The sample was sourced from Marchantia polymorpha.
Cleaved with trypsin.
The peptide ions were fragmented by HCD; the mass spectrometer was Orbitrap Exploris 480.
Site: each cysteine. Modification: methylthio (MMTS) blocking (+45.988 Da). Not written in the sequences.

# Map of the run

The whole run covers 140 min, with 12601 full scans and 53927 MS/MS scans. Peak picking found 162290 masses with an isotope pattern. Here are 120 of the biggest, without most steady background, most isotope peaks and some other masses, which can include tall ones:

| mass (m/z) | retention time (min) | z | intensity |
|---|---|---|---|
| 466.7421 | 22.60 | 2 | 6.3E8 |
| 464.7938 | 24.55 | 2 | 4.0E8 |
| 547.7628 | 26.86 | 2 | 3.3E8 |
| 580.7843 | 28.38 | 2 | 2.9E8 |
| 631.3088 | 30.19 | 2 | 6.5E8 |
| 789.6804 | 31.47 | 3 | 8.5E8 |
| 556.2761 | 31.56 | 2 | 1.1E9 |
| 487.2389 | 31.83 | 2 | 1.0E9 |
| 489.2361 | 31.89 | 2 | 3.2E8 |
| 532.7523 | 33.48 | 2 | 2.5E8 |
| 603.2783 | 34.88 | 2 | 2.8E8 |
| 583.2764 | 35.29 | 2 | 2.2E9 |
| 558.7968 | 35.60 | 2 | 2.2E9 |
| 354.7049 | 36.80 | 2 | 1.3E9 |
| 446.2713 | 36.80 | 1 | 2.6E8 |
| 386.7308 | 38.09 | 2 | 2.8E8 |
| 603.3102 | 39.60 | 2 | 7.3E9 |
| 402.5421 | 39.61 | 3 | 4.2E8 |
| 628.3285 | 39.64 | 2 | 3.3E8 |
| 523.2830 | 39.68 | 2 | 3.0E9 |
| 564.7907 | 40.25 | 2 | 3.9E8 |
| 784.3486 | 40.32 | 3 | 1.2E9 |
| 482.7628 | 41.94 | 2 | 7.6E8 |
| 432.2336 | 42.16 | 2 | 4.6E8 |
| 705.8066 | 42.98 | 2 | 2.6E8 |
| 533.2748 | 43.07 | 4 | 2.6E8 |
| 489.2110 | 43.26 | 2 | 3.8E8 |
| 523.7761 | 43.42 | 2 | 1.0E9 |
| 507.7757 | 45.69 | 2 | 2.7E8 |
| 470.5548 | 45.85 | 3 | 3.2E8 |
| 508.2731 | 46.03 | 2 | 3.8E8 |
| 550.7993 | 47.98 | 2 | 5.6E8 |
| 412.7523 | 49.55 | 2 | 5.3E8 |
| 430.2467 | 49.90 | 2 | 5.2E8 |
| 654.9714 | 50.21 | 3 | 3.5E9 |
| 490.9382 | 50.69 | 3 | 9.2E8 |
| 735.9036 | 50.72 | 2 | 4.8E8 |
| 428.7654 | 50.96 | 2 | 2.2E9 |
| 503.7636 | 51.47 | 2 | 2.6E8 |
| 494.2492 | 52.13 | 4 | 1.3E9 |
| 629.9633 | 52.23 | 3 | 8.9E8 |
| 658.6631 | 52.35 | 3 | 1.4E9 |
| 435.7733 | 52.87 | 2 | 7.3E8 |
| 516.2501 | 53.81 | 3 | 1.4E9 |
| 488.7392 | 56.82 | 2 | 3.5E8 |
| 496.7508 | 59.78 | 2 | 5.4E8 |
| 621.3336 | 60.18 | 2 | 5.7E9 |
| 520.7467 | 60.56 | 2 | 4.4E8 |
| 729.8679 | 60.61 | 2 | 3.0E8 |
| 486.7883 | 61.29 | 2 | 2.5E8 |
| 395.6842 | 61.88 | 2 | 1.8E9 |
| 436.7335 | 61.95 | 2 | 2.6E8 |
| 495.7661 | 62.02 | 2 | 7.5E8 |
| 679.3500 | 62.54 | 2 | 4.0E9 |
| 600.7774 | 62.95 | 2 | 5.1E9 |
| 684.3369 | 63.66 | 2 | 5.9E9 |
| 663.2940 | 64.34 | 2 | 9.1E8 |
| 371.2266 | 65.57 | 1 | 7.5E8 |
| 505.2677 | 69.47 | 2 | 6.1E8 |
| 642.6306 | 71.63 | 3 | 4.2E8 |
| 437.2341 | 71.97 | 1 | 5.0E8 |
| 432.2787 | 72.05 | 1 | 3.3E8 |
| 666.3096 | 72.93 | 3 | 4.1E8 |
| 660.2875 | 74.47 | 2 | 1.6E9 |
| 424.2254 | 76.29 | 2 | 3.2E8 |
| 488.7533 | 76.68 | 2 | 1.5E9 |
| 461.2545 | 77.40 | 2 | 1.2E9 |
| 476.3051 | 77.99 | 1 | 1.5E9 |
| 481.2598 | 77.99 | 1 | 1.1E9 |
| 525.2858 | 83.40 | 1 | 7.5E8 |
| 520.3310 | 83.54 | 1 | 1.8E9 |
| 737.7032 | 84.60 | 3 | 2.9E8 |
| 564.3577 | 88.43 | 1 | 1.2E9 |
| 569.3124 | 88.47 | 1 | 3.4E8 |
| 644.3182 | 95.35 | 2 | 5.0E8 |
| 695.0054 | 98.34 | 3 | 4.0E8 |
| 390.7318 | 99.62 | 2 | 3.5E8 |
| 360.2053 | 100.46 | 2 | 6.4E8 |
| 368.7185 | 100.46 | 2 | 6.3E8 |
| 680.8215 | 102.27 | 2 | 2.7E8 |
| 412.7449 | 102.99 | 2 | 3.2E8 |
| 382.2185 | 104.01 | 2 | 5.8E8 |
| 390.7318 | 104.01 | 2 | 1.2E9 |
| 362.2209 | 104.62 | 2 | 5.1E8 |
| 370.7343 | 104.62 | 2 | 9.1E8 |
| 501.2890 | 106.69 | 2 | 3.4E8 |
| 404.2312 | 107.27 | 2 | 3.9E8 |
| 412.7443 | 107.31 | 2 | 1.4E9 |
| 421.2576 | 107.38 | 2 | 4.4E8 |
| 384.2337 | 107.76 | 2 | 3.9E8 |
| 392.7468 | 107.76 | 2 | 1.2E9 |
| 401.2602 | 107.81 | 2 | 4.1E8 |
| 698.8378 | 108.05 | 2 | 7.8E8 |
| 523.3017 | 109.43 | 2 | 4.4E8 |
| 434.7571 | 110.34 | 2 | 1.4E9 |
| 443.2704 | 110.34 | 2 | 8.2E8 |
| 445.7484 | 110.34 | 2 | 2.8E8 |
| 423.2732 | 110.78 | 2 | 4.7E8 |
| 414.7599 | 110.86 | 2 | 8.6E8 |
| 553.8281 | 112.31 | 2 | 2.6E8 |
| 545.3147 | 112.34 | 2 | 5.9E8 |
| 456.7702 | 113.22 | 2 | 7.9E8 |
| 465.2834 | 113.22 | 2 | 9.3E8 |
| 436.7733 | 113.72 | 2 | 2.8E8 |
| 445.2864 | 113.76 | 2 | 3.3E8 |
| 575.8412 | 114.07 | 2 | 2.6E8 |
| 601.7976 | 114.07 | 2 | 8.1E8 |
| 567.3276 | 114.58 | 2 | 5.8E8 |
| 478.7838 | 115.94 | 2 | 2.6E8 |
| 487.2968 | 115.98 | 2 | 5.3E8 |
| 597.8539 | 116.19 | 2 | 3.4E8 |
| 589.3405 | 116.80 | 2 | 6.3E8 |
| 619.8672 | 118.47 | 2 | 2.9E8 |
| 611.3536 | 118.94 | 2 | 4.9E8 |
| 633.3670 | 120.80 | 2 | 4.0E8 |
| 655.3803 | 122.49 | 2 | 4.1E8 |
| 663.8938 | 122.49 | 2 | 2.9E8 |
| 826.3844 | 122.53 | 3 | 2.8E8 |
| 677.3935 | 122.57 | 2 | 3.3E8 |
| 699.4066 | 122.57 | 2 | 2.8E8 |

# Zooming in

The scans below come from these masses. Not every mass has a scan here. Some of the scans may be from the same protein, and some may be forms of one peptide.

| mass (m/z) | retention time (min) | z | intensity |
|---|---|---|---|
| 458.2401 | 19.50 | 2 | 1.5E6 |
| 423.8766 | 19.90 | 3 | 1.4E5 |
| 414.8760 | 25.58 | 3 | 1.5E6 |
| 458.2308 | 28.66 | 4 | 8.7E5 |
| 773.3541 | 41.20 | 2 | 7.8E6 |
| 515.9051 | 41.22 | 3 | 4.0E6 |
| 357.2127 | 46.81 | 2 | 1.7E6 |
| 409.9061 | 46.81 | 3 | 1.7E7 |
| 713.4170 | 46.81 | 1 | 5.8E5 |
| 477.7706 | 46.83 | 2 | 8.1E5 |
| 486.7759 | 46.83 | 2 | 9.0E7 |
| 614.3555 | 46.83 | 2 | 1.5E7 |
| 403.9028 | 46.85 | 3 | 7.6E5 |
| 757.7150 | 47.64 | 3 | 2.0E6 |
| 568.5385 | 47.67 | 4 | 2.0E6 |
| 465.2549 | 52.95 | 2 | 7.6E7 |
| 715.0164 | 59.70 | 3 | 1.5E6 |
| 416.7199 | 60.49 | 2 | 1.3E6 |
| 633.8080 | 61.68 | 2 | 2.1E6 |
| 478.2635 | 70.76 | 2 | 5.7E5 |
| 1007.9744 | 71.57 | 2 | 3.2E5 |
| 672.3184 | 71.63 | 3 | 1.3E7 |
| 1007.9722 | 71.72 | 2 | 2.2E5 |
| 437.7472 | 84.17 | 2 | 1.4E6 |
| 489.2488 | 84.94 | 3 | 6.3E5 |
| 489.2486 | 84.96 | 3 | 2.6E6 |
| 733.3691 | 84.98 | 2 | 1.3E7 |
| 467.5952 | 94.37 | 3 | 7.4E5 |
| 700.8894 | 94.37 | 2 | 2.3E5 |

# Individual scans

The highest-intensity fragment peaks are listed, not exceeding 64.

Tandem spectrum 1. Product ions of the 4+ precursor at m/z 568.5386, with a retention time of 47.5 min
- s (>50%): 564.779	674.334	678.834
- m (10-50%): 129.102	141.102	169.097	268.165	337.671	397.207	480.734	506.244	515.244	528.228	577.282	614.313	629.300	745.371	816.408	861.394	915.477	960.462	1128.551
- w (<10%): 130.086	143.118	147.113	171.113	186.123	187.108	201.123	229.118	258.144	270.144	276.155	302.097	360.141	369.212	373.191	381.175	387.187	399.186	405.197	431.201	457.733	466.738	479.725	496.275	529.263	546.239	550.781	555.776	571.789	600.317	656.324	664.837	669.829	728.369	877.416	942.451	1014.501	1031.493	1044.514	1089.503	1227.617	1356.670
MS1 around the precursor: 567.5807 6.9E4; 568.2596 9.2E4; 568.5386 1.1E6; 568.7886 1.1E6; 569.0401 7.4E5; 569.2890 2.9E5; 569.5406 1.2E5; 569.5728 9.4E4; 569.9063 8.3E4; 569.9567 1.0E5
Best candidate: KKDTSGEDVPAVEVAAPATEEK
P(correct): 99%
Matched peaks: {"y6": 674.33, "b13 2+": 678.83, "b11 2+": 564.78, "y6 2+": 337.67, "b12 2+": 614.31, "internal PA": 169.10, "b9": 960.46, "y8": 816.41, "y7": 745.37, "internal PAVE": 397.21, "y4": 506.24, "internal PA-CO": 141.10, "internal VPA": 268.17, "b11": 1128.55, "b9 2+": 480.73, "b8": 861.39, "y5": 577.28, "b2 2+": 129.10, "internal PATEE": 528.23, "y9": 915.48, "b14 2+": 728.37, "b8 2+": 431.20, "y1": 147.11, "internal PATE": 399.19, "internal VE": 229.12, "y2": 276.16, "y6-H2O": 656.32, "internal AV": 171.11, "b10 2+": 529.26, "internal VE-CO": 201.12, "y1-NH3": 130.09, "y2-H2O": 258.14, "internal PAVEV": 496.28, "y3": 405.20, "y3-H2O": 387.19, "internal PAT": 270.14, "y7 2+": 373.19, "y10": 1044.51, "b13-H2O 2+": 669.83, "b9-H2O": 942.45, "b12": 1227.62, "b13": 1356.67, "internal AV-CO": 143.12, "b11-H2O 2+": 555.78, "internal TEE": 360.14, "internal GED": 302.10}

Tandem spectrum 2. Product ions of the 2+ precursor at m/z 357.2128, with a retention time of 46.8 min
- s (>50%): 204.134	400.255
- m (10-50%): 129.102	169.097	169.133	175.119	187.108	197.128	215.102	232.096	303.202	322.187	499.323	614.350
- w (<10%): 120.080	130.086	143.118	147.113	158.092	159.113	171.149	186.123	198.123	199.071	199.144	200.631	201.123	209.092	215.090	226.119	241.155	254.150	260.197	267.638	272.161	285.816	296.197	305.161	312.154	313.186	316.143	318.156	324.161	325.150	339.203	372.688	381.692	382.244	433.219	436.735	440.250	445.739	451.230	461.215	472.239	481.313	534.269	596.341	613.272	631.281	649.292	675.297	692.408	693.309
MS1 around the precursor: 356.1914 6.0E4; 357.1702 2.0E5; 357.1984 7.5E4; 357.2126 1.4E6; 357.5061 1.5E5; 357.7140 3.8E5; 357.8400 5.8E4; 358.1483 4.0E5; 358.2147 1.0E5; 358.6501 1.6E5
Best candidate: VDVPVGK
P(correct): 99%
Matched peaks: {"y4": 400.26, "y2": 204.13, "b2": 215.10, "y6": 614.35, "internal VP-CO": 169.13, "a2": 187.11, "y1-H2O": 129.10, "y5": 499.32, "internal VP": 197.13, "y3": 303.20, "internal PVG": 254.15, "y4-H2O": 382.24, "y1": 147.11, "y2-H2O": 186.12, "internal DVP": 312.15, "y1-NH3": 130.09, "y4 2+": 200.63, "y6-H2O": 596.34, "internal VPV": 296.20}

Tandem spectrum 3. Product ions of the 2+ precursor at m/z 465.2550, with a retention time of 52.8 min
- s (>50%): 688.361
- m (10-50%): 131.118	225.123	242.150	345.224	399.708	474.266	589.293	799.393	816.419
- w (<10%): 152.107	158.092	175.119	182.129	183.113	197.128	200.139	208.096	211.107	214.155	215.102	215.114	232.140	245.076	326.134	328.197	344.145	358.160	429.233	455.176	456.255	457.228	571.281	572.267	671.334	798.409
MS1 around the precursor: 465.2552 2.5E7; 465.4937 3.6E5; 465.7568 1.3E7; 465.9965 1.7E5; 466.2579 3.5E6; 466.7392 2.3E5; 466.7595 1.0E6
Best candidate: LQVDEIGR
P(correct): 99%
Matched peaks: {"y6": 688.36, "y5": 589.29, "b2": 242.15, "y4": 474.27, "y7-NH3": 799.39, "y7-H2O 2+": 399.71, "y3": 345.22, "b2-NH3": 225.12, "y7": 816.42, "y2": 232.14, "y1": 175.12, "internal VDE": 344.15, "internal DE": 245.08, "prec-H2O 2+": 456.26, "y2-NH3": 215.11, "y3-NH3": 328.20, "a2": 214.16, "y7-H2O": 798.41, "internal VD": 215.10, "y1-NH3": 158.09, "internal VDE-H2O": 326.13, "y5-NH3": 572.27, "internal DEI": 358.16, "internal VDEI": 457.23, "y6-NH3": 671.33, "y5-H2O": 571.28}

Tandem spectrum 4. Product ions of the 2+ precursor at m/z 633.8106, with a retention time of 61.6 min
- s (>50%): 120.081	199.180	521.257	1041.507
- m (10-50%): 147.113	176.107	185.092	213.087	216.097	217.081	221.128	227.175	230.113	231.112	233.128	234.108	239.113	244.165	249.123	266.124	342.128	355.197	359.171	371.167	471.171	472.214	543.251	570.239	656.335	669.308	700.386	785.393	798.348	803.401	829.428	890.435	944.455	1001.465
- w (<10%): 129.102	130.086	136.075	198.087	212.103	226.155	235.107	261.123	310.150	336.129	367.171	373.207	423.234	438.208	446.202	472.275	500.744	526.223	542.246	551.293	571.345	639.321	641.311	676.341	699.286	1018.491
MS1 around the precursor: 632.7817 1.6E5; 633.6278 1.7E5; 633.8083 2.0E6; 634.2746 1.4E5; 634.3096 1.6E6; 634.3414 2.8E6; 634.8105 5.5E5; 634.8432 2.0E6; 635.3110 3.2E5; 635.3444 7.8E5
Best candidate: FTQSFLATHQS
P(correct): 99%
Matched peaks: {"F immonium": 120.08, "a2": 221.13, "y3": 371.17, "y5": 543.25, "y8": 890.44, "y6": 656.34, "b2-H2O": 231.11, "y4": 472.21, "y2-H2O": 216.10, "b2": 249.12, "y7": 803.40, "y7-H2O": 785.39, "y9-NH3": 1001.47, "y2-NH3": 217.08, "y2": 234.11, "b3-H2O": 359.17, "internal ATHQ": 438.21, "internal THQ": 367.17, "y9-H2O 2+": 500.74, "y9": 1018.49, "internal ATH": 310.15, "b4-H2O": 446.20, "internal LATH": 423.23, "y5-NH3": 526.22}

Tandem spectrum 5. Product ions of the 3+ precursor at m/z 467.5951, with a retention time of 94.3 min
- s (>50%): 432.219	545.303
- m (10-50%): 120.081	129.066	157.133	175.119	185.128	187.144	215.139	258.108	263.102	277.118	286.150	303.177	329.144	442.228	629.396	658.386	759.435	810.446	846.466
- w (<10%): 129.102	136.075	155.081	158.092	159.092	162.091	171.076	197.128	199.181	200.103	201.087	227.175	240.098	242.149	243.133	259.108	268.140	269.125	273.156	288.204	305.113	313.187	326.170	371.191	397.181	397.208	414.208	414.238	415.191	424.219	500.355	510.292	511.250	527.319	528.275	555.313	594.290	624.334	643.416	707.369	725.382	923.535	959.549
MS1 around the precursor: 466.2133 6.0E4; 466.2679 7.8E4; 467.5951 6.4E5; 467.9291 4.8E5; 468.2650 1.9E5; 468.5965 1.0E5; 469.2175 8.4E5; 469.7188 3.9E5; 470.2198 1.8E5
Best candidate: LAGAELSTLLEQR
P(correct): 99%
Matched peaks: {"y4": 545.30, "y3": 432.22, "y2": 303.18, "y5": 658.39, "a2": 157.13, "y1": 175.12, "internal EQ": 258.11, "y7": 846.47, "b5": 442.23, "y6": 759.44, "internal AG": 129.07, "internal TL": 215.14, "internal TL-CO": 187.14, "b2": 185.13, "internal AGAE": 329.14, "y2-NH3": 286.15, "internal LEQ": 371.19, "b3": 242.15, "internal AGA": 200.10, "internal AE": 201.09, "internal EL": 243.13, "b6": 555.31, "b8-H2O": 725.38, "y3-H2O": 414.21, "a6": 527.32, "internal LL-CO": 199.18, "b7-H2O": 624.33, "y3-NH3": 415.19, "y4-NH3": 528.28, "internal TL-H2O": 197.13, "y1-NH3": 158.09, "internal LL": 227.18, "b4": 313.19, "b5-H2O": 424.22, "y8": 959.55, "internal EQ-H2O": 240.10, "y4 2+": 273.16}

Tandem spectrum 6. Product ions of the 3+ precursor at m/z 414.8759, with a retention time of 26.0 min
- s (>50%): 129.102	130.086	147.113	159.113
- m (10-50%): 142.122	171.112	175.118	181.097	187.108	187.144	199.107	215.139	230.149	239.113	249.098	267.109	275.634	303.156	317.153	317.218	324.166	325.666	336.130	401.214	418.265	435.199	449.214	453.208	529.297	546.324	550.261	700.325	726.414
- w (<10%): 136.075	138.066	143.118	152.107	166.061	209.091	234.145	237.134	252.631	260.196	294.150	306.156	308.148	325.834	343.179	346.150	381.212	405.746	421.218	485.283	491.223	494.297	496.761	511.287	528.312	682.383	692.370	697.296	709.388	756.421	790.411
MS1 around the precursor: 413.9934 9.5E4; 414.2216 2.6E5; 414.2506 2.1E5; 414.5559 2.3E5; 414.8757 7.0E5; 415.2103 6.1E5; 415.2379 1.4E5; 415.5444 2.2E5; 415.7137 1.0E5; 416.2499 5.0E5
Best candidate: SVHEPM[+15.9949]QTGLK
P(correct): 99%
Matched peaks: {"y1-H2O": 129.10, "y3 2+": 159.11, "y1": 147.11, "y1-NH3": 130.09, "internal HE": 267.11, "b4": 453.21, "y4": 418.27, "y5-NH3": 529.30, "y3": 317.22, "b3": 324.17, "b5": 550.26, "internal HE-CO": 239.11, "b5 2+": 275.63, "b2": 187.11, "y7-CH4SO": 726.41, "y5": 546.32, "internal HE-H2O": 249.10, "internal GL": 171.11, "b4-H2O": 435.20, "b3-H2O": 306.16, "y5-H2O": 528.31, "y2": 260.20, "b6": 697.30, "internal VH": 237.13, "internal GL-CO": 143.12, "y7": 790.41}

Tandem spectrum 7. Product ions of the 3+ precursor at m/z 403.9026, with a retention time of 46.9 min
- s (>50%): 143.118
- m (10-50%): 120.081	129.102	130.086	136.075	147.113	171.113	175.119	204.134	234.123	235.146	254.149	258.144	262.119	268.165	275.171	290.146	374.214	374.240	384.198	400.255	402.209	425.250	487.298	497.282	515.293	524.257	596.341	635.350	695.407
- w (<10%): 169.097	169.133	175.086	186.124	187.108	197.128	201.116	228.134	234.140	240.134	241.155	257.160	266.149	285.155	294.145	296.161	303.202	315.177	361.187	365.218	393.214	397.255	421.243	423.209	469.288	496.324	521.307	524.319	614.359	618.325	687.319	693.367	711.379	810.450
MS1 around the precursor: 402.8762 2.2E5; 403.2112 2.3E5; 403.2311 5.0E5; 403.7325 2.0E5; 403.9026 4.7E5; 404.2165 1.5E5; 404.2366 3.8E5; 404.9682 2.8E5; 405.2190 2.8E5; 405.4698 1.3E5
Against scan 2, the neutral mass is about 496.27 Da heavier. The peaks in common include that scan's y1, y2, y3 and y4. Shifted by that mass: scan 2's b2 to 711.38 (b7 here).
Best candidate: RTGSIVD[-18.0106]VPVGK
P(correct): 90%
Matched peaks: {"b4": 402.21, "y1-H2O": 129.10, "y7": 695.41, "b5": 515.29, "a5": 487.30, "y2": 204.13, "y6": 596.34, "y4": 400.26, "b4-H2O": 384.20, "y1": 147.11, "a4": 374.21, "internal GSI": 258.14, "internal PVG": 254.15, "y1-NH3": 130.09, "b5-H2O": 497.28, "internal D[-18.0106]VP": 294.15, "y3": 303.20, "y2-NH3": 187.11, "internal VD[-18.0106]VP": 393.21, "internal GSI-H2O": 240.13, "b7": 711.38, "internal VD[-18.0106]V": 296.16, "y2-H2O": 186.12, "b3": 315.18, "b8": 810.45, "b7-H2O": 693.37, "b6": 614.36}

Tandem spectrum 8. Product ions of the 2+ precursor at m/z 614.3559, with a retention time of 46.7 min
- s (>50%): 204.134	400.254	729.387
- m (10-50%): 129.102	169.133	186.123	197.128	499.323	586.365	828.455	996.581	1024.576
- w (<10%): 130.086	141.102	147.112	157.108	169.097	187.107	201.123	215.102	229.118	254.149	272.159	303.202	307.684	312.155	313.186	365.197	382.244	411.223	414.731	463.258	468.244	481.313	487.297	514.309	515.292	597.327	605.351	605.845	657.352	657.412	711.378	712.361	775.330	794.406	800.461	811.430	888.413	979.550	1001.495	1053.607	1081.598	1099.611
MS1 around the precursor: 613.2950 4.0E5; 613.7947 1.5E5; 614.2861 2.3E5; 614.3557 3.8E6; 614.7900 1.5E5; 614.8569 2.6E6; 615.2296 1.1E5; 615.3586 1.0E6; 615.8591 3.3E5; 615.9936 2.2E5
Compared with scan 7, the neutral mass is about 18.01 Da heavier. Shared peaks include scan 7's b5, y1, y2, y3 and y4. Shifted by that mass: that scan's b7 to 729.39, b8 to 828.46.
Best candidate: RTGSIVDVPVGK
P(correct): 99%
Matched peaks: {"y4": 400.25, "b7": 729.39, "y2": 204.13, "b8": 828.46, "a10": 996.58, "y5": 499.32, "b10": 1024.58, "y1-H2O": 129.10, "internal VP": 197.13, "internal VP-CO": 169.13, "y2-H2O": 186.12, "internal PVG": 254.15, "y1": 147.11, "b5": 515.29, "y4-H2O": 382.24, "internal DVP": 312.16, "y3": 303.20, "b11": 1081.60, "y1-NH3": 130.09, "b7-NH3": 712.36, "internal VD": 215.10, "y2-NH3": 187.11, "b7 2+": 365.20, "a8": 800.46, "b8 2+": 414.73, "a5": 487.30, "b6 2+": 307.68, "prec-NH3 2+": 605.85, "b8-NH3": 811.43, "internal SI": 201.12, "b9 2+": 463.26, "prec-H2O 2+": 605.35, "a11": 1053.61, "internal VDVP": 411.22, "b7-H2O": 711.38}

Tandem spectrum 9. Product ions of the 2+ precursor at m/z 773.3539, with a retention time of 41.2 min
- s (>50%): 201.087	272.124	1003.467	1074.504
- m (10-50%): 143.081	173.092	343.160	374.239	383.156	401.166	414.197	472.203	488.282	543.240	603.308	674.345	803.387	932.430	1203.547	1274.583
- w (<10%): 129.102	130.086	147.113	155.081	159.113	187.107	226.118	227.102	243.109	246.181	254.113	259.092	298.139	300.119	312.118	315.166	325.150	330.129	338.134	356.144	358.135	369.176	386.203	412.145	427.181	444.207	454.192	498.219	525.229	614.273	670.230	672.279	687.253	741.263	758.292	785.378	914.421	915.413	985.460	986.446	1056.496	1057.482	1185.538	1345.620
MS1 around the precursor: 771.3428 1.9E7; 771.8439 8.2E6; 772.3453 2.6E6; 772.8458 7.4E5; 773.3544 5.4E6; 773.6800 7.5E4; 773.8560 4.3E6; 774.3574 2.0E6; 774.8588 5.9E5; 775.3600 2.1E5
Best candidate: AEAAEAAEEADNGAVK
P(correct): 99%
Matched peaks: {"b3": 272.12, "b2": 201.09, "y11": 1074.50, "y10": 1003.47, "y9": 932.43, "b4": 343.16, "a2": 173.09, "y12": 1203.55, "y8": 803.39, "y7": 674.35, "y5": 488.28, "internal AA": 143.08, "b5": 472.20, "y13": 1274.58, "y6": 603.31, "y4": 374.24, "internal EAAE": 401.17, "b6": 543.24, "a4": 315.17, "b5-H2O": 454.19, "y1": 147.11, "b3-H2O": 254.11, "y14": 1345.62, "y9-H2O": 914.42, "y12-H2O": 1185.54, "y2": 246.18, "b4-H2O": 325.15, "internal AEE": 330.13, "b6-H2O": 525.23, "a5": 444.21, "y11-NH3": 1057.48, "internal AEE-H2O": 312.12, "y1-H2O": 129.10, "y8-H2O": 785.38, "y10-NH3": 986.45, "internal ADNG": 358.14, "y1-NH3": 130.09, "y10-H2O": 985.46, "b7": 614.27, "internal NGA": 243.11, "y11-H2O": 1056.50, "internal EE": 259.09}

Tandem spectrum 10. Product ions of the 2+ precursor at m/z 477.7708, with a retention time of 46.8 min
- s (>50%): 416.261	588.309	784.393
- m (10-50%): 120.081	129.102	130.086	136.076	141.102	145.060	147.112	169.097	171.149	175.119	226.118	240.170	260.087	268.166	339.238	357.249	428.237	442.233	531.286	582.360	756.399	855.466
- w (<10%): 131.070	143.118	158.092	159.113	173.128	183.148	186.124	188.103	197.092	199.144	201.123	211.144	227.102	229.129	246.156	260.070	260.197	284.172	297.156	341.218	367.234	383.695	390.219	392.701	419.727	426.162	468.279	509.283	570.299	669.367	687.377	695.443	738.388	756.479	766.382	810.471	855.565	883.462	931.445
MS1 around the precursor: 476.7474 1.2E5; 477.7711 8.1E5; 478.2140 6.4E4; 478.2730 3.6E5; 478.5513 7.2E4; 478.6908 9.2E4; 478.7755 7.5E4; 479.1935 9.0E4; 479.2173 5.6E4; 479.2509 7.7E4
Best candidate: VVS[-18.0106]VGDGIAR
P(correct): 90%
Matched peaks: {"y6": 588.31, "y4": 416.26, "y9": 855.47, "a4": 339.24, "y8": 756.40, "internal VS[-18.0106]-CO": 141.10, "a2": 171.15, "y1": 175.12, "a3": 240.17, "internal VS[-18.0106]": 169.10, "internal S[-18.0106]VG": 226.12, "y9 2+": 428.24, "b3": 268.17, "y5": 531.29, "b2": 199.14, "y7": 687.38, "y2": 246.16, "y6-H2O": 570.30, "y2-NH3": 229.13, "y7-H2O": 669.37, "y8-H2O": 738.39, "y1-NH3": 158.09, "y9-NH3 2+": 419.73, "b4": 367.23}

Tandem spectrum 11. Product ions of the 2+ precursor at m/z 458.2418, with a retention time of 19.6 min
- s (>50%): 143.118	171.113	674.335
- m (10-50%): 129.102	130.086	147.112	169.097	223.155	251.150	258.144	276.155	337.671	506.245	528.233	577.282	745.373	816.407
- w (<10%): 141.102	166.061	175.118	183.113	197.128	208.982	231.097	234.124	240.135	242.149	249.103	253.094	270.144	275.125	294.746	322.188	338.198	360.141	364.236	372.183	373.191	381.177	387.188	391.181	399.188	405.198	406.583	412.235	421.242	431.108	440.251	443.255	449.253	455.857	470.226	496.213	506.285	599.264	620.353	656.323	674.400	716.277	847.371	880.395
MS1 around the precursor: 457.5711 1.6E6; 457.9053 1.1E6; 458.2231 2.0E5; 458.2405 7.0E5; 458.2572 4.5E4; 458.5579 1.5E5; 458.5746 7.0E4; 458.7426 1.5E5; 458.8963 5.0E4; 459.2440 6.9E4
Relative to scan 1, the neutral mass is about 1355.66 Da lighter. Recurring here: that scan's y3, y4, y5, y6, y6 2+, y7, y7 2+ and y8.
Best candidate: VAAPATEEK
P(correct): 99%
Matched peaks: {"b2": 171.11, "y6": 674.34, "a2": 143.12, "y6 2+": 337.67, "y7": 745.37, "y1-H2O": 129.10, "y8": 816.41, "y5": 577.28, "y4": 506.25, "y2": 276.16, "y2-H2O": 258.14, "y1": 147.11, "internal AP": 169.10, "internal PATEE": 528.23, "y1-NH3": 130.09, "internal AP-CO": 141.10, "b3": 242.15, "internal AAP": 240.14, "y3": 405.20, "internal PATE": 399.19, "y3-H2O": 387.19, "internal PAT": 270.14, "y6-H2O": 656.32, "y7 2+": 373.19, "internal TEE": 360.14, "internal TE": 231.10}

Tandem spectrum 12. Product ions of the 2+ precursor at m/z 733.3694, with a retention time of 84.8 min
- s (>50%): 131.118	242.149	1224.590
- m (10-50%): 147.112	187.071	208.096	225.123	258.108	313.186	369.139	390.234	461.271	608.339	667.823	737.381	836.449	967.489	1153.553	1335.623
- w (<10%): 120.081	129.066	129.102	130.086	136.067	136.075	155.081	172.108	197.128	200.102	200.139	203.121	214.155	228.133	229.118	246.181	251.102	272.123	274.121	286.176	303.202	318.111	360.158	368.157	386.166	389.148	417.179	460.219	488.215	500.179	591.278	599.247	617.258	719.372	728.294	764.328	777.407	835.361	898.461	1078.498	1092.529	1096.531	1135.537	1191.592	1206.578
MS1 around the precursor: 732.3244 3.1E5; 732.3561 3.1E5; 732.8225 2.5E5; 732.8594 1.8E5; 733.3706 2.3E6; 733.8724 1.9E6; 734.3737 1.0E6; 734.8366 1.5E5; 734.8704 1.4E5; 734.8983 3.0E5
Best candidate: IQAGEMVEFASGVK
P(correct): 99%
Matched peaks: {"y12": 1224.59, "b2": 242.15, "y11": 1153.55, "y7": 737.38, "b2-NH3": 225.12, "y9": 967.49, "y8": 836.45, "y6": 608.34, "y4": 390.23, "y13-H2O 2+": 667.82, "y5": 461.27, "b3": 313.19, "y13-NH3": 1335.62, "y1": 147.11, "internal GE": 187.07, "internal AGE": 258.11, "internal QA": 200.10, "y3": 303.20, "y10": 1096.53, "internal QA-CO": 172.11, "y1-H2O": 129.10, "internal GEM": 318.11, "a2": 214.16, "y12-H2O": 1206.58, "internal AGEM": 389.15, "internal EMV": 360.16, "y1-NH3": 130.09, "y7-H2O": 719.37, "F immonium": 120.08, "internal AG": 129.07, "y2": 246.18, "internal QAGE": 386.17, "internal GEMV": 417.18, "y3-NH3": 286.18, "internal VE": 229.12, "y11-H2O": 1135.54}

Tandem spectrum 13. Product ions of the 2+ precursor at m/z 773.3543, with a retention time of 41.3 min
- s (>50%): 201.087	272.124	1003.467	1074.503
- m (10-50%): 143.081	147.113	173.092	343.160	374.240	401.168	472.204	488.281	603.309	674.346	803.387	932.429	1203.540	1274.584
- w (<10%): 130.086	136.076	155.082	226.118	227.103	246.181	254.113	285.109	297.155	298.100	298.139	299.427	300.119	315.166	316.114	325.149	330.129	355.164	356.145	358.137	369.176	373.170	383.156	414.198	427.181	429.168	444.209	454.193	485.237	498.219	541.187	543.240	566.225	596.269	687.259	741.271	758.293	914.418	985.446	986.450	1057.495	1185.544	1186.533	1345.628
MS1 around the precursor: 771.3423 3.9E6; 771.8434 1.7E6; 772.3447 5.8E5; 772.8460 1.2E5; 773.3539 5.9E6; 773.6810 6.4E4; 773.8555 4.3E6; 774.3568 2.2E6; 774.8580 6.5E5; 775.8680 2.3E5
The same precursor as scan 9 and at about the same time. Shared peaks include scan 9's y7, y8, y9, y10, y11, y12, y13 and y14.
Best candidate: AEAAEAAEEADNGAVK
P(correct): 99%
Matched peaks: {"b3": 272.12, "b2": 201.09, "y10": 1003.47, "y11": 1074.50, "y9": 932.43, "b4": 343.16, "y8": 803.39, "a2": 173.09, "y5": 488.28, "y7": 674.35, "y12": 1203.54, "internal AA": 143.08, "b5": 472.20, "y4": 374.24, "y6": 603.31, "y13": 1274.58, "y1": 147.11, "internal EAAE": 401.17, "b6": 543.24, "b5-H2O": 454.19, "a4": 315.17, "y1-NH3": 130.09, "y9-H2O": 914.42, "b4-H2O": 325.15, "a5": 444.21, "y12-H2O": 1185.54, "y2": 246.18, "b3-H2O": 254.11, "y14": 1345.63, "internal AEE": 330.13, "b7-H2O": 596.27, "internal EAD": 316.11, "internal ADNG": 358.14}

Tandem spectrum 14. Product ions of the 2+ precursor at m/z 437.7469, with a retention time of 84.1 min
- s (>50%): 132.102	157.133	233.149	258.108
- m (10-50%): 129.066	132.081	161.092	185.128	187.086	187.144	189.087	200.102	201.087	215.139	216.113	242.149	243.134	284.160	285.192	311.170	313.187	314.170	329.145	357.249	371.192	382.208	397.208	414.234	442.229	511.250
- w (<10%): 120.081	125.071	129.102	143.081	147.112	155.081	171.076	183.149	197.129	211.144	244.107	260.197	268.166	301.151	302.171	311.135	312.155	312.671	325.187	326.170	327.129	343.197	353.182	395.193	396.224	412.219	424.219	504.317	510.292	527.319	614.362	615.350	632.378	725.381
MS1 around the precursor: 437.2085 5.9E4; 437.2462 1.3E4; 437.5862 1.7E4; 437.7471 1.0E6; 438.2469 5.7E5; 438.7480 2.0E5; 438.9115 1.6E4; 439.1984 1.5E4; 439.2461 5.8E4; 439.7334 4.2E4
Relative to scan 5, this peptide measures about 526.28 Da lighter. Shared peaks include that scan's b2, b3, b4 and b5. Moved by the same mass: scan 5's y5 to 132.10 (y1 here), y6 to 233.15 (y2 here).
Best candidate: LAGAELSTL
P(correct): 99%
Matched peaks: {"y1": 132.10, "a2": 157.13, "internal GAE": 258.11, "y2": 233.15, "b5": 442.23, "b2": 185.13, "internal AGAE": 329.15, "y2-H2O": 215.14, "a5": 414.23, "internal GAEL": 371.19, "b3": 242.15, "internal AGA": 200.10, "b4": 313.19, "a4": 285.19, "internal AEL": 314.17, "y3-H2O": 302.17, "b5-H2O": 424.22, "b8-H2O": 725.38}

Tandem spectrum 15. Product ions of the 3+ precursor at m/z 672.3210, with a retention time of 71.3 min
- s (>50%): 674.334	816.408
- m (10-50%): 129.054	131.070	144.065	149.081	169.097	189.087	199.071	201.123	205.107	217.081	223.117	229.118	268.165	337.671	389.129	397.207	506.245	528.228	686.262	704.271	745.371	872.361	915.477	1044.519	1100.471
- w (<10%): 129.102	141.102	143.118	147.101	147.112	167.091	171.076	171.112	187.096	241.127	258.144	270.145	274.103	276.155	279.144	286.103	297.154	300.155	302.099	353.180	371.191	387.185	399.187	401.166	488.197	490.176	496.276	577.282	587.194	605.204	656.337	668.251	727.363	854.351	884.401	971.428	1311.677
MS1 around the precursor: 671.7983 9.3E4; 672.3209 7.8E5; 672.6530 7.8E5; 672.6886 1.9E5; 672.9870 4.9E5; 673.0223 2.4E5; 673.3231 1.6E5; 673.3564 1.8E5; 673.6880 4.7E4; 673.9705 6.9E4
Compared with scan 1, the neutral mass is about 256.18 Da lighter. The peaks in common include that scan's y4, y5, y6, y6 2+, y7, y8, y9 and y10. Moved by the same mass: that scan's b8 to 605.20 (b6 here), b9 to 704.27 (b7 here), b11 to 872.36 (b9 here), b12 to 971.43 (b10 here), b13 to 1100.47 (b11 here).
Best candidate: DTSGEDVPAVEVAAPATEEK
P(correct): 99%
Matched peaks: {"y6": 674.33, "y8": 816.41, "y7": 745.37, "b7": 704.27, "internal PAVE": 397.21, "internal PA": 169.10, "a2": 189.09, "y9": 915.48, "b9": 872.36, "y6 2+": 337.67, "y10": 1044.52, "b2": 217.08, "y4": 506.25, "b7-H2O": 686.26, "internal VE-CO": 201.12, "b11": 1100.47, "b2-H2O": 199.07, "internal PATEE": 528.23, "internal VPA": 268.17, "internal VE": 229.12, "internal SGED": 389.13, "b6": 605.20, "b3-H2O": 286.10, "internal PATE": 399.19, "internal AV": 171.11, "y1-H2O": 129.10, "y5": 577.28, "b10": 971.43, "internal PAVEV": 496.28, "internal EVAA": 371.19, "y13": 1311.68, "y1": 147.11, "b6-H2O": 587.19, "internal PAT": 270.15, "y13 2+": 656.34, "y2": 276.16, "internal PA-CO": 141.10, "b5": 490.18, "internal GED": 302.10, "y2-H2O": 258.14, "internal SGE": 274.10, "internal GEDV": 401.17, "b9-H2O": 854.35, "internal AV-CO": 143.12, "y3-H2O": 387.19, "internal AVE": 300.16, "y7-H2O": 727.36}

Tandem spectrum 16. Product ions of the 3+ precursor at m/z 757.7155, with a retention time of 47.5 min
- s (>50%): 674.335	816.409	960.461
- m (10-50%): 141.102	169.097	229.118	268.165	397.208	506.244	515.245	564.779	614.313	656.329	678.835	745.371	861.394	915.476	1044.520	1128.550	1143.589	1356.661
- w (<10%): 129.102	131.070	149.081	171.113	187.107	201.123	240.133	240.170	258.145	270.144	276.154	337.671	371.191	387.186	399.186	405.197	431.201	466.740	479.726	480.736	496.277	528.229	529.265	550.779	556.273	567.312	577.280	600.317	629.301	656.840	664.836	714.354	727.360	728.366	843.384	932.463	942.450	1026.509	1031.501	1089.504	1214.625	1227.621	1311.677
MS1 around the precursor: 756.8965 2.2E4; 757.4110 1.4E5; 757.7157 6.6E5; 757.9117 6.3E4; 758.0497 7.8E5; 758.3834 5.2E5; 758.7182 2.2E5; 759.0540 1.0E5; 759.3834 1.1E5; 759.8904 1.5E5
The same neutral mass as scan 1, in a different charge state and at about the same time. Shared peaks include that scan's y4, y5, y6, y6 2+, y7, y8, y9 and y10.
Best candidate: KKDTSGEDVPAVEVAAPATEEK
P(correct): 99%
Matched peaks: {"y6": 674.34, "y8": 816.41, "b9": 960.46, "y7": 745.37, "internal PA": 169.10, "y10": 1044.52, "y9": 915.48, "b11 2+": 564.78, "b13 2+": 678.84, "b11": 1128.55, "b8": 861.39, "internal PAVE": 397.21, "internal VPA": 268.17, "internal PA-CO": 141.10, "internal VE": 229.12, "y6-H2O": 656.33, "y4": 506.24, "b12 2+": 614.31, "b13": 1356.66, "y11": 1143.59, "internal PATEE": 528.23, "b8 2+": 431.20, "internal VE-CO": 201.12, "a9": 932.46, "y6 2+": 337.67, "b12": 1227.62, "internal PAVEV": 496.28, "b9 2+": 480.74, "b9-H2O": 942.45, "b10 2+": 529.27, "internal PATE": 399.19, "b2 2+": 129.10, "y12": 1214.63, "y13": 1311.68, "internal AV": 171.11, "b14 2+": 728.37, "y10-H2O": 1026.51, "y2": 276.15, "y3": 405.20, "y7-H2O": 727.36, "internal PAT": 270.14, "y3-H2O": 387.19, "b8-H2O": 843.38, "y2-H2O": 258.15, "y5": 577.28, "internal PAVEVA": 567.31, "b2-NH3": 240.17, "internal AAP": 240.13, "internal EVAA": 371.19}

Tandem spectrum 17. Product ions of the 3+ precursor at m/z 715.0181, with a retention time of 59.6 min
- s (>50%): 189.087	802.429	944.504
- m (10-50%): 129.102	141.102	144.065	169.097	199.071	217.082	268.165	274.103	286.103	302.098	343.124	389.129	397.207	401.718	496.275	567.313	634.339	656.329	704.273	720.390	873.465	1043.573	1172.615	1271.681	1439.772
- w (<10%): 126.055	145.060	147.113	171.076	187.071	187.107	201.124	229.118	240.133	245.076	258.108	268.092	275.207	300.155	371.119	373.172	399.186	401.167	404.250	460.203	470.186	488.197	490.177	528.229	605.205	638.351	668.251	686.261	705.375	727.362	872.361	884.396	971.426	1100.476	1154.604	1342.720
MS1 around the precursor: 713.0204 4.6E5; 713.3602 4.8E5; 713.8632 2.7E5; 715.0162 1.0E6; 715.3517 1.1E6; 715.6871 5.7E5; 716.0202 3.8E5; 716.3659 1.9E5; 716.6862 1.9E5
Relative to scan 15, this peptide measures about 128.09 Da heavier. Shared peaks include scan 15's b2, b5, b6, b7, b9, b10, b11 and y1. Moved by the same mass, divided by the ion's charge: that scan's y2 to 404.25 (y3 here), y4 to 634.34 (y5 here), y5 to 705.38 (y6 here), y6 to 802.43 (y7 here), y6 2+ to 401.72 (y7 2+ here).
Best candidate: DTSGEDVPAVEVAAPATEEKK
P(correct): 99%
Matched peaks: {"y7": 802.43, "a2": 189.09, "y9": 944.50, "y8": 873.47, "internal PAVE": 397.21, "y11": 1172.62, "y14": 1439.77, "b2-H2O": 199.07, "y14 2+": 720.39, "internal PA": 169.10, "y10": 1043.57, "b2": 217.08, "internal SGED": 389.13, "internal GED": 302.10, "internal VPA": 268.17, "b3-H2O": 286.10, "internal PAVEV": 496.28, "y7 2+": 401.72, "y12": 1271.68, "b7": 704.27, "internal SGE": 274.10, "internal PA-CO": 141.10, "y5": 634.34, "y1-H2O": 129.10, "internal PAVEVA": 567.31, "b4-H2O": 343.12, "internal VE": 229.12, "internal PATEE": 528.23, "y2": 275.21, "internal SG": 145.06, "b11": 1100.48, "b7-H2O": 686.26, "y13": 1342.72, "y1": 147.11, "y11-H2O": 1154.60, "b9": 872.36, "internal GE": 187.07, "y6": 705.38, "internal ED": 245.08, "internal VE-CO": 201.12, "internal AAP": 240.13, "b6": 605.21, "internal GEDV": 401.17, "internal AVE": 300.16, "y3": 404.25, "b5": 490.18, "b10": 971.43, "internal PATE": 399.19}

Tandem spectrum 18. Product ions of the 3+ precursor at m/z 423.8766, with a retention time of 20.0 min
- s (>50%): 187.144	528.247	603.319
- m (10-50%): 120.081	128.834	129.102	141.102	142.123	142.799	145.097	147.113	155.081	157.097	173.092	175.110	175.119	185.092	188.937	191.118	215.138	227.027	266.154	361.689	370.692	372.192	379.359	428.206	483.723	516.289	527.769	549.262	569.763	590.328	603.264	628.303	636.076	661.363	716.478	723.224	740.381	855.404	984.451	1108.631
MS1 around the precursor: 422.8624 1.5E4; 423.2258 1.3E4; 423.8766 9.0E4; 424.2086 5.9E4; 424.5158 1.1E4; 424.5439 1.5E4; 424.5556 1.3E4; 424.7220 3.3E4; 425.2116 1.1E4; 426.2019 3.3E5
Best candidate: LTAEDHSQNVR
P(correct): 99%
Matched peaks: {"y5": 603.32, "y9 2+": 528.25, "a2": 187.14, "internal TA": 173.09, "y1": 175.12, "internal TA-CO": 145.10, "y7": 855.40, "y7 2+": 428.21, "y8-H2O 2+": 483.72, "y4": 516.29, "y8": 984.45, "y6 2+": 370.69, "y10-H2O 2+": 569.76, "y6-H2O 2+": 361.69, "y6": 740.38, "b2": 215.14, "internal TA-H2O": 155.08}

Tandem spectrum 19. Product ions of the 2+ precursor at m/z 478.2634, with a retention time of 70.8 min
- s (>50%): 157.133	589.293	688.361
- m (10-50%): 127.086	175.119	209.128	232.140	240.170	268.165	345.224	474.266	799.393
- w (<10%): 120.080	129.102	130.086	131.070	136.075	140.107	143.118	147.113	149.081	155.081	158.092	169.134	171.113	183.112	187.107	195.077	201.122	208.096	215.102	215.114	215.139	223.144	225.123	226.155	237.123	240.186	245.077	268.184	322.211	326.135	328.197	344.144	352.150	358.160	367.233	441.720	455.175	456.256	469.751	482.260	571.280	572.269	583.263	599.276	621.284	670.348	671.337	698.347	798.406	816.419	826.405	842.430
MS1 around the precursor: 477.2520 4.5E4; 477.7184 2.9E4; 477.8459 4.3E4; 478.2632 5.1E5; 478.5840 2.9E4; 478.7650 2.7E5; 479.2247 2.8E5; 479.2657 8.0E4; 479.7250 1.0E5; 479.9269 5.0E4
Compared with scan 3, this peptide measures about 26.02 Da heavier. The peaks in common include scan 3's y1, y2, y3, y4, y5, y6 and y7. Shifted by that mass: scan 3's b2 to 268.17.
Best candidate: [+26.0157]-LQVDEIGR
P(correct): 90%
Matched peaks: {"y6": 688.36, "y5": 589.29, "b2": 268.17, "a2": 240.17, "y4": 474.27, "y7-NH3": 799.39, "y3": 345.22, "y1": 175.12, "y2": 232.14, "prec-NH3 2+": 469.75, "internal VDE": 344.14, "y7": 816.42, "internal DE": 245.08, "y1-NH3": 158.09, "y4-H2O": 456.26, "y2-NH3": 215.11, "y3-NH3": 328.20, "internal VD": 215.10, "internal IG-CO": 143.12, "internal DEI": 358.16, "b1": 140.11, "b3": 367.23, "y5-NH3": 572.27, "internal IG": 171.11, "internal VD-CO": 187.11, "y6-NH3": 671.34, "y6-H2O": 670.35, "internal VDE-H2O": 326.14, "b4": 482.26, "y5-H2O": 571.28, "y7-H2O": 798.41}

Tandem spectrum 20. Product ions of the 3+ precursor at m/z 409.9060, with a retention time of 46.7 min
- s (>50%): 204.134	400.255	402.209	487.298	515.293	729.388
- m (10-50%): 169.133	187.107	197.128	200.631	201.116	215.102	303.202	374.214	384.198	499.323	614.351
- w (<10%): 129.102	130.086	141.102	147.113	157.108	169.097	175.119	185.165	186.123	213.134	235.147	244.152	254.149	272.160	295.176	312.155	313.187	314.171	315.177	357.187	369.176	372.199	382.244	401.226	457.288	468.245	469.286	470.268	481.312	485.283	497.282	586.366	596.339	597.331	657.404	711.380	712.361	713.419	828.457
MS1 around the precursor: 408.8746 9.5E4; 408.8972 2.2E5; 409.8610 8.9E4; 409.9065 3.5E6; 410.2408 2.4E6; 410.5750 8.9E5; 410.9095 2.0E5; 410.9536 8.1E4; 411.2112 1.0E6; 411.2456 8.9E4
Same neutral mass as scan 8, in a different charge state and at about the same time. Recurring here: that scan's b5, b7, b8, y1, y2, y3, y4 and y5.
Best candidate: RTGSIVDVPVGK
P(correct): 99%
Matched peaks: {"y4": 400.26, "b5": 515.29, "a5": 487.30, "b4": 402.21, "y2": 204.13, "b7": 729.39, "prec 2+": 614.35, "internal VP-CO": 169.13, "internal VP": 197.13, "y5": 499.32, "y3": 303.20, "y2-NH3": 187.11, "b4-H2O": 384.20, "internal VD": 215.10, "a4": 374.21, "y4 2+": 200.63, "internal PVG": 254.15, "y1-H2O": 129.10, "y2-H2O": 186.12, "y7": 713.42, "internal DVP": 312.16, "y1": 147.11, "y4-H2O": 382.24, "b5-H2O": 497.28, "y1-NH3": 130.09, "b3": 315.18, "b7-NH3": 712.36, "internal VDV": 314.17, "y6-H2O": 596.34, "b6-NH3": 597.33, "b8": 828.46, "b7-H2O": 711.38}

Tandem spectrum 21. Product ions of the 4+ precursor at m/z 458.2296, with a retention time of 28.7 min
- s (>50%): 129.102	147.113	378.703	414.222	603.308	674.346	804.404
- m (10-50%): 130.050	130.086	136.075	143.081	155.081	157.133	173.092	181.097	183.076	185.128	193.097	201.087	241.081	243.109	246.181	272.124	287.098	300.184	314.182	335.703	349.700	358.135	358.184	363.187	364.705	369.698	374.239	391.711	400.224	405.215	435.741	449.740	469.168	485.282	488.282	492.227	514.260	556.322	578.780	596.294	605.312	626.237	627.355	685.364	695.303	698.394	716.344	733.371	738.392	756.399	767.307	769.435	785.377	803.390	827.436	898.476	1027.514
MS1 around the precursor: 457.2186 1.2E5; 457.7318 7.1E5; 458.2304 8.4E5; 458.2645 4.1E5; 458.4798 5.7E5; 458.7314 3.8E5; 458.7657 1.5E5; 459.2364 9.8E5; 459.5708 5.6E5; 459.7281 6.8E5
Relative to scan 13, the neutral mass is about 284.20 Da heavier. The peaks in common include that scan's y1, y2, y4, y5, y6, y7 and y8. Moved by the same mass: scan 13's b2 to 485.28 (b4 here), b3 to 556.32 (b5 here), b4 to 627.36 (b6 here), b5 to 756.40 (b7 here), b6 to 827.44 (b8 here).
Best candidate: RKAEAAEAAEEADNGAVK
P(correct): 99%
Matched peaks: {"b8 2+": 414.22, "y7": 674.35, "y6": 603.31, "y1": 147.11, "y1-H2O": 129.10, "b7 2+": 378.70, "internal AE": 201.09, "b7": 756.40, "y5": 488.28, "b8": 827.44, "b6": 627.36, "b9 2+": 449.74, "y2": 246.18, "y8": 803.39, "b6 2+": 314.18, "y4": 374.24, "b9": 898.48, "y1-NH3": 130.09, "internal ADNG": 358.14, "b5": 556.32, "internal AE-CO": 173.09, "internal AA": 143.08, "internal AEA": 272.12, "b10 2+": 514.26, "b4": 485.28, "b7-H2O 2+": 369.70, "internal DNG": 287.10, "b7-H2O": 738.39, "y8-H2O": 785.38, "b8-H2O 2+": 405.22, "internal NGA": 243.11, "b11 2+": 578.78, "internal AE-H2O": 183.08, "b10": 1027.51}

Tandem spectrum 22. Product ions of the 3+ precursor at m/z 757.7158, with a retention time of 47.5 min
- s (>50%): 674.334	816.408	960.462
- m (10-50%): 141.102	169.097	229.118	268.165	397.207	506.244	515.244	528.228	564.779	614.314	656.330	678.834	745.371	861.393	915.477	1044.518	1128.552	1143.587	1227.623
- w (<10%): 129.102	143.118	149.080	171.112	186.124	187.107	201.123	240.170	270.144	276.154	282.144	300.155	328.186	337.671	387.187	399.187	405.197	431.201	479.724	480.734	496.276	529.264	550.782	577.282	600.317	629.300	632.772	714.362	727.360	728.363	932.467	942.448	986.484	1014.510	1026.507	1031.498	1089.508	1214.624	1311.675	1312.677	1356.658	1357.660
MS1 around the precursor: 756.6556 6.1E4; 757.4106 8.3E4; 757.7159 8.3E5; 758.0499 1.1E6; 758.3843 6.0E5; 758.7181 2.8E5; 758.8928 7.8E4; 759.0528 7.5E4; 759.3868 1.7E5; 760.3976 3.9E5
Same neutral mass as scan 1, in a different charge state and at about the same time. The peaks in common include scan 1's y4, y5, y6, y6 2+, y7, y8, y9 and y10.
Best candidate: KKDTSGEDVPAVEVAAPATEEK
P(correct): 99%
Matched peaks: {"y6": 674.33, "y8": 816.41, "b9": 960.46, "y7": 745.37, "internal PA": 169.10, "y9": 915.48, "y10": 1044.52, "b11 2+": 564.78, "b13 2+": 678.83, "internal PAVE": 397.21, "b11": 1128.55, "b8": 861.39, "internal PA-CO": 141.10, "internal VPA": 268.17, "y4": 506.24, "b12 2+": 614.31, "y11": 1143.59, "internal VE": 229.12, "internal PATEE": 528.23, "b12": 1227.62, "internal VE-CO": 201.12, "b13 M+1": 1357.66, "b10 2+": 529.26, "internal PATE": 399.19, "a9": 932.47, "y6 2+": 337.67, "internal PAVEV": 496.28, "b13": 1356.66, "b9-H2O": 942.45, "b14 2+": 728.36, "b8 2+": 431.20, "b9 2+": 480.73, "y12": 1214.62, "internal AVE-H2O": 282.14, "b2 2+": 129.10, "y10-H2O": 1026.51, "y2": 276.15, "y13 M+1": 1312.68, "y3-H2O": 387.19, "internal AV": 171.11, "y13": 1311.68, "internal PAT": 270.14, "y5": 577.28, "y7-H2O": 727.36, "y3": 405.20, "internal AV-CO": 143.12, "internal AVE": 300.16, "b2-NH3": 240.17, "internal VEV": 328.19}

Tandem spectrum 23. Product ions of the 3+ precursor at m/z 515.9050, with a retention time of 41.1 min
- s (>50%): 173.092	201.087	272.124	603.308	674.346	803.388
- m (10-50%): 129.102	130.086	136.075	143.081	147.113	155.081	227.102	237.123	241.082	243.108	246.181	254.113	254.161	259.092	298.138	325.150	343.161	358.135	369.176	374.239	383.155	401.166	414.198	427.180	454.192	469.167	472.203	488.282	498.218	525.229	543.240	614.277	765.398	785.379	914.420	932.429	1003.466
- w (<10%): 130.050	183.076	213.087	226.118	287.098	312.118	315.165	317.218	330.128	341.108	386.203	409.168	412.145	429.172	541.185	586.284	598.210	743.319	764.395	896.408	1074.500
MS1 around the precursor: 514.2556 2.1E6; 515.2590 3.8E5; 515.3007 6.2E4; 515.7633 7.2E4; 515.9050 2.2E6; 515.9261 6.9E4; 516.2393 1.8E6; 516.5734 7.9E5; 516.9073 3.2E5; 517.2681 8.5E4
Same neutral mass as scan 9, in a different charge state and at about the same time. Shared peaks include scan 9's y4, y5, y6, y7, y8, y9, y10 and y11.
Best candidate: AEAAEAAEEADNGAVK
P(correct): 99%
Matched peaks: {"b2": 201.09, "b3": 272.12, "y7": 674.35, "a2": 173.09, "y6": 603.31, "y8": 803.39, "b4": 343.16, "y5": 488.28, "y1": 147.11, "b6": 543.24, "internal AA": 143.08, "b5": 472.20, "y4": 374.24, "y9": 932.43, "y2": 246.18, "b5-H2O": 454.19, "internal ADNG": 358.14, "y1-H2O": 129.10, "internal EE-H2O": 241.08, "y1-NH3": 130.09, "y8-H2O": 785.38, "y9-H2O": 914.42, "internal EAAE": 401.17, "internal EE": 259.09, "b7": 614.28, "internal NGA": 243.11, "b3-H2O": 254.11, "b4-H2O": 325.15, "y10": 1003.47, "b6-H2O": 525.23, "internal DNG": 287.10, "y6-NH3": 586.28, "a4": 315.17, "y3": 317.22, "y11": 1074.50, "b2-H2O": 183.08, "internal AEE-H2O": 312.12, "b8": 743.32, "internal AEE": 330.13}

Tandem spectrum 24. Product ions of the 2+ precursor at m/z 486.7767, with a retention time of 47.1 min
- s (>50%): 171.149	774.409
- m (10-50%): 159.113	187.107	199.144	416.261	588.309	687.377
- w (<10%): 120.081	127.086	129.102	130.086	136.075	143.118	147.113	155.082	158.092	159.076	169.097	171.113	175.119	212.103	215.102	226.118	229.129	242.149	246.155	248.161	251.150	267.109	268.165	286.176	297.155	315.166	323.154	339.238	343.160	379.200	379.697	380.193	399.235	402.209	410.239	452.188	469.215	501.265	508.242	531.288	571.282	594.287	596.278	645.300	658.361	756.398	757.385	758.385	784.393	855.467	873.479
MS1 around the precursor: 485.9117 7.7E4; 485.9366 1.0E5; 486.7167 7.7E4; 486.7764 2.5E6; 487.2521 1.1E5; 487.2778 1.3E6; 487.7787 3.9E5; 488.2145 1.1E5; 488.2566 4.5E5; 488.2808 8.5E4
Against scan 10, the neutral mass is about 18.01 Da heavier. Recurring here: that scan's b2, y1, y2, y4, y5, y6 and y7. Moved by the same mass: that scan's b3 to 286.18, y8 to 774.41, y9 to 873.48.
Best candidate: VVSVGDGIAR
P(correct): 99%
Matched peaks: {"y8": 774.41, "a2": 171.15, "y6": 588.31, "y4": 416.26, "b2": 199.14, "internal VS": 187.11, "internal VS-CO": 159.11, "y7": 687.38, "y1": 175.12, "b3-H2O": 268.17, "y9": 873.48, "b3": 286.18, "y5": 531.29, "y2-NH3": 229.13, "y8-H2O": 756.40, "y8-NH3": 757.39, "y2": 246.16, "y6-NH3": 571.28, "y1-NH3": 158.09, "internal GI-CO": 143.12, "y4-NH3": 399.24, "internal GIA": 242.15, "y9-H2O": 855.47, "internal VS-H2O": 169.10, "internal GDGI": 343.16, "internal GI": 171.11}

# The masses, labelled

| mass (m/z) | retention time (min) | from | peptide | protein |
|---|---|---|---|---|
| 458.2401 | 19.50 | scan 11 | VAAPATEEK | Nop domain-containing protein (A0A176WKQ4) |
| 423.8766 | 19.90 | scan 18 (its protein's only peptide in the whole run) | LTAEDHSQNVR | NADPH-dependent diflavin oxidoreductase 1 (A0A176WJC7) (rests on one peptide) |
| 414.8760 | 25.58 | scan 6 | SVHEPM[+15.9949]QTGLK | ATPA |
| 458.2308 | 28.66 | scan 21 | RKAEAAEAAEEADNGAVK | Nop domain-containing protein (A0A176WKQ4) |
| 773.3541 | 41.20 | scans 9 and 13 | AEAAEAAEEADNGAVK | Nop domain-containing protein (A0A176WKQ4) |
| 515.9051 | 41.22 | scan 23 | AEAAEAAEEADNGAVK | Nop domain-containing protein (A0A176WKQ4) |
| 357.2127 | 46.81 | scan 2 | VDVPVGK | ATPA |
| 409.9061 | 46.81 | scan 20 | RTGSIVDVPVGK | ATPA |
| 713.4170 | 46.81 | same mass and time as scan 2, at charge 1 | VDVPVGK | ATPA |
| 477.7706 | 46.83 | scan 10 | VVS[-18.0106]VGDGIAR | ATPA |
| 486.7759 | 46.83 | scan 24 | VVSVGDGIAR | ATPA |
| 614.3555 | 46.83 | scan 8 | RTGSIVDVPVGK | ATPA |
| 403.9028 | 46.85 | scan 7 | RTGSIVD[-18.0106]VPVGK | ATPA |
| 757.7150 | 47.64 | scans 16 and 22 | KKDTSGEDVPAVEVAAPATEEK | Nop domain-containing protein (A0A176WKQ4) |
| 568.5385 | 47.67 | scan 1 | KKDTSGEDVPAVEVAAPATEEK | Nop domain-containing protein (A0A176WKQ4) |
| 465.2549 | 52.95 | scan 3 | LQVDEIGR | ATPA |
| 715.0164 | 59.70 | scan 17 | DTSGEDVPAVEVAAPATEEKK | Nop domain-containing protein (A0A176WKQ4) |
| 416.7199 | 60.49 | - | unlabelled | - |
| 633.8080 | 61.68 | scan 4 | FTQSFLATHQS | ATPA |
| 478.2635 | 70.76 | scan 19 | [+26.0157]-LQVDEIGR | ATPA |
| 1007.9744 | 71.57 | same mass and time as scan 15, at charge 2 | DTSGEDVPAVEVAAPATEEK | Nop domain-containing protein (A0A176WKQ4) |
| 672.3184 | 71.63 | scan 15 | DTSGEDVPAVEVAAPATEEK | Nop domain-containing protein (A0A176WKQ4) |
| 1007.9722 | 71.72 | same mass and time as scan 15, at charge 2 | DTSGEDVPAVEVAAPATEEK | Nop domain-containing protein (A0A176WKQ4) |
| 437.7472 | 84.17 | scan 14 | LAGAELSTL | ATPA |
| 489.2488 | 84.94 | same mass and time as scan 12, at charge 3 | IQAGEMVEFASGVK | ATPA |
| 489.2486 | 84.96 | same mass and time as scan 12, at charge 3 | IQAGEMVEFASGVK | ATPA |
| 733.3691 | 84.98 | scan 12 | IQAGEMVEFASGVK | ATPA |
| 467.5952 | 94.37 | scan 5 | LAGAELSTLLEQR | ATPA |
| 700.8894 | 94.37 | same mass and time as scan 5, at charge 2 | LAGAELSTLLEQR | ATPA |

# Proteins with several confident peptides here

- Scans 1, 9, 11, 13, 15, 16, 17, 21, 22 and 23: 6 peptides of Nop domain-containing protein (AXG93_3105s1200, A0A176WKQ4). These scans cover residues 579-601 and 605-622 of its 634 residues.
- Scans 2, 3, 4, 5, 6, 7, 8, 10, 12, 14, 19, 20 and 24: 9 peptides of ATP synthase subunit alpha, mitochondrial (ATPA, P26854). These scans cover residues 4-16, 24-41, 48-61, 91-102, 142-152 and 503-513 of its 513 residues.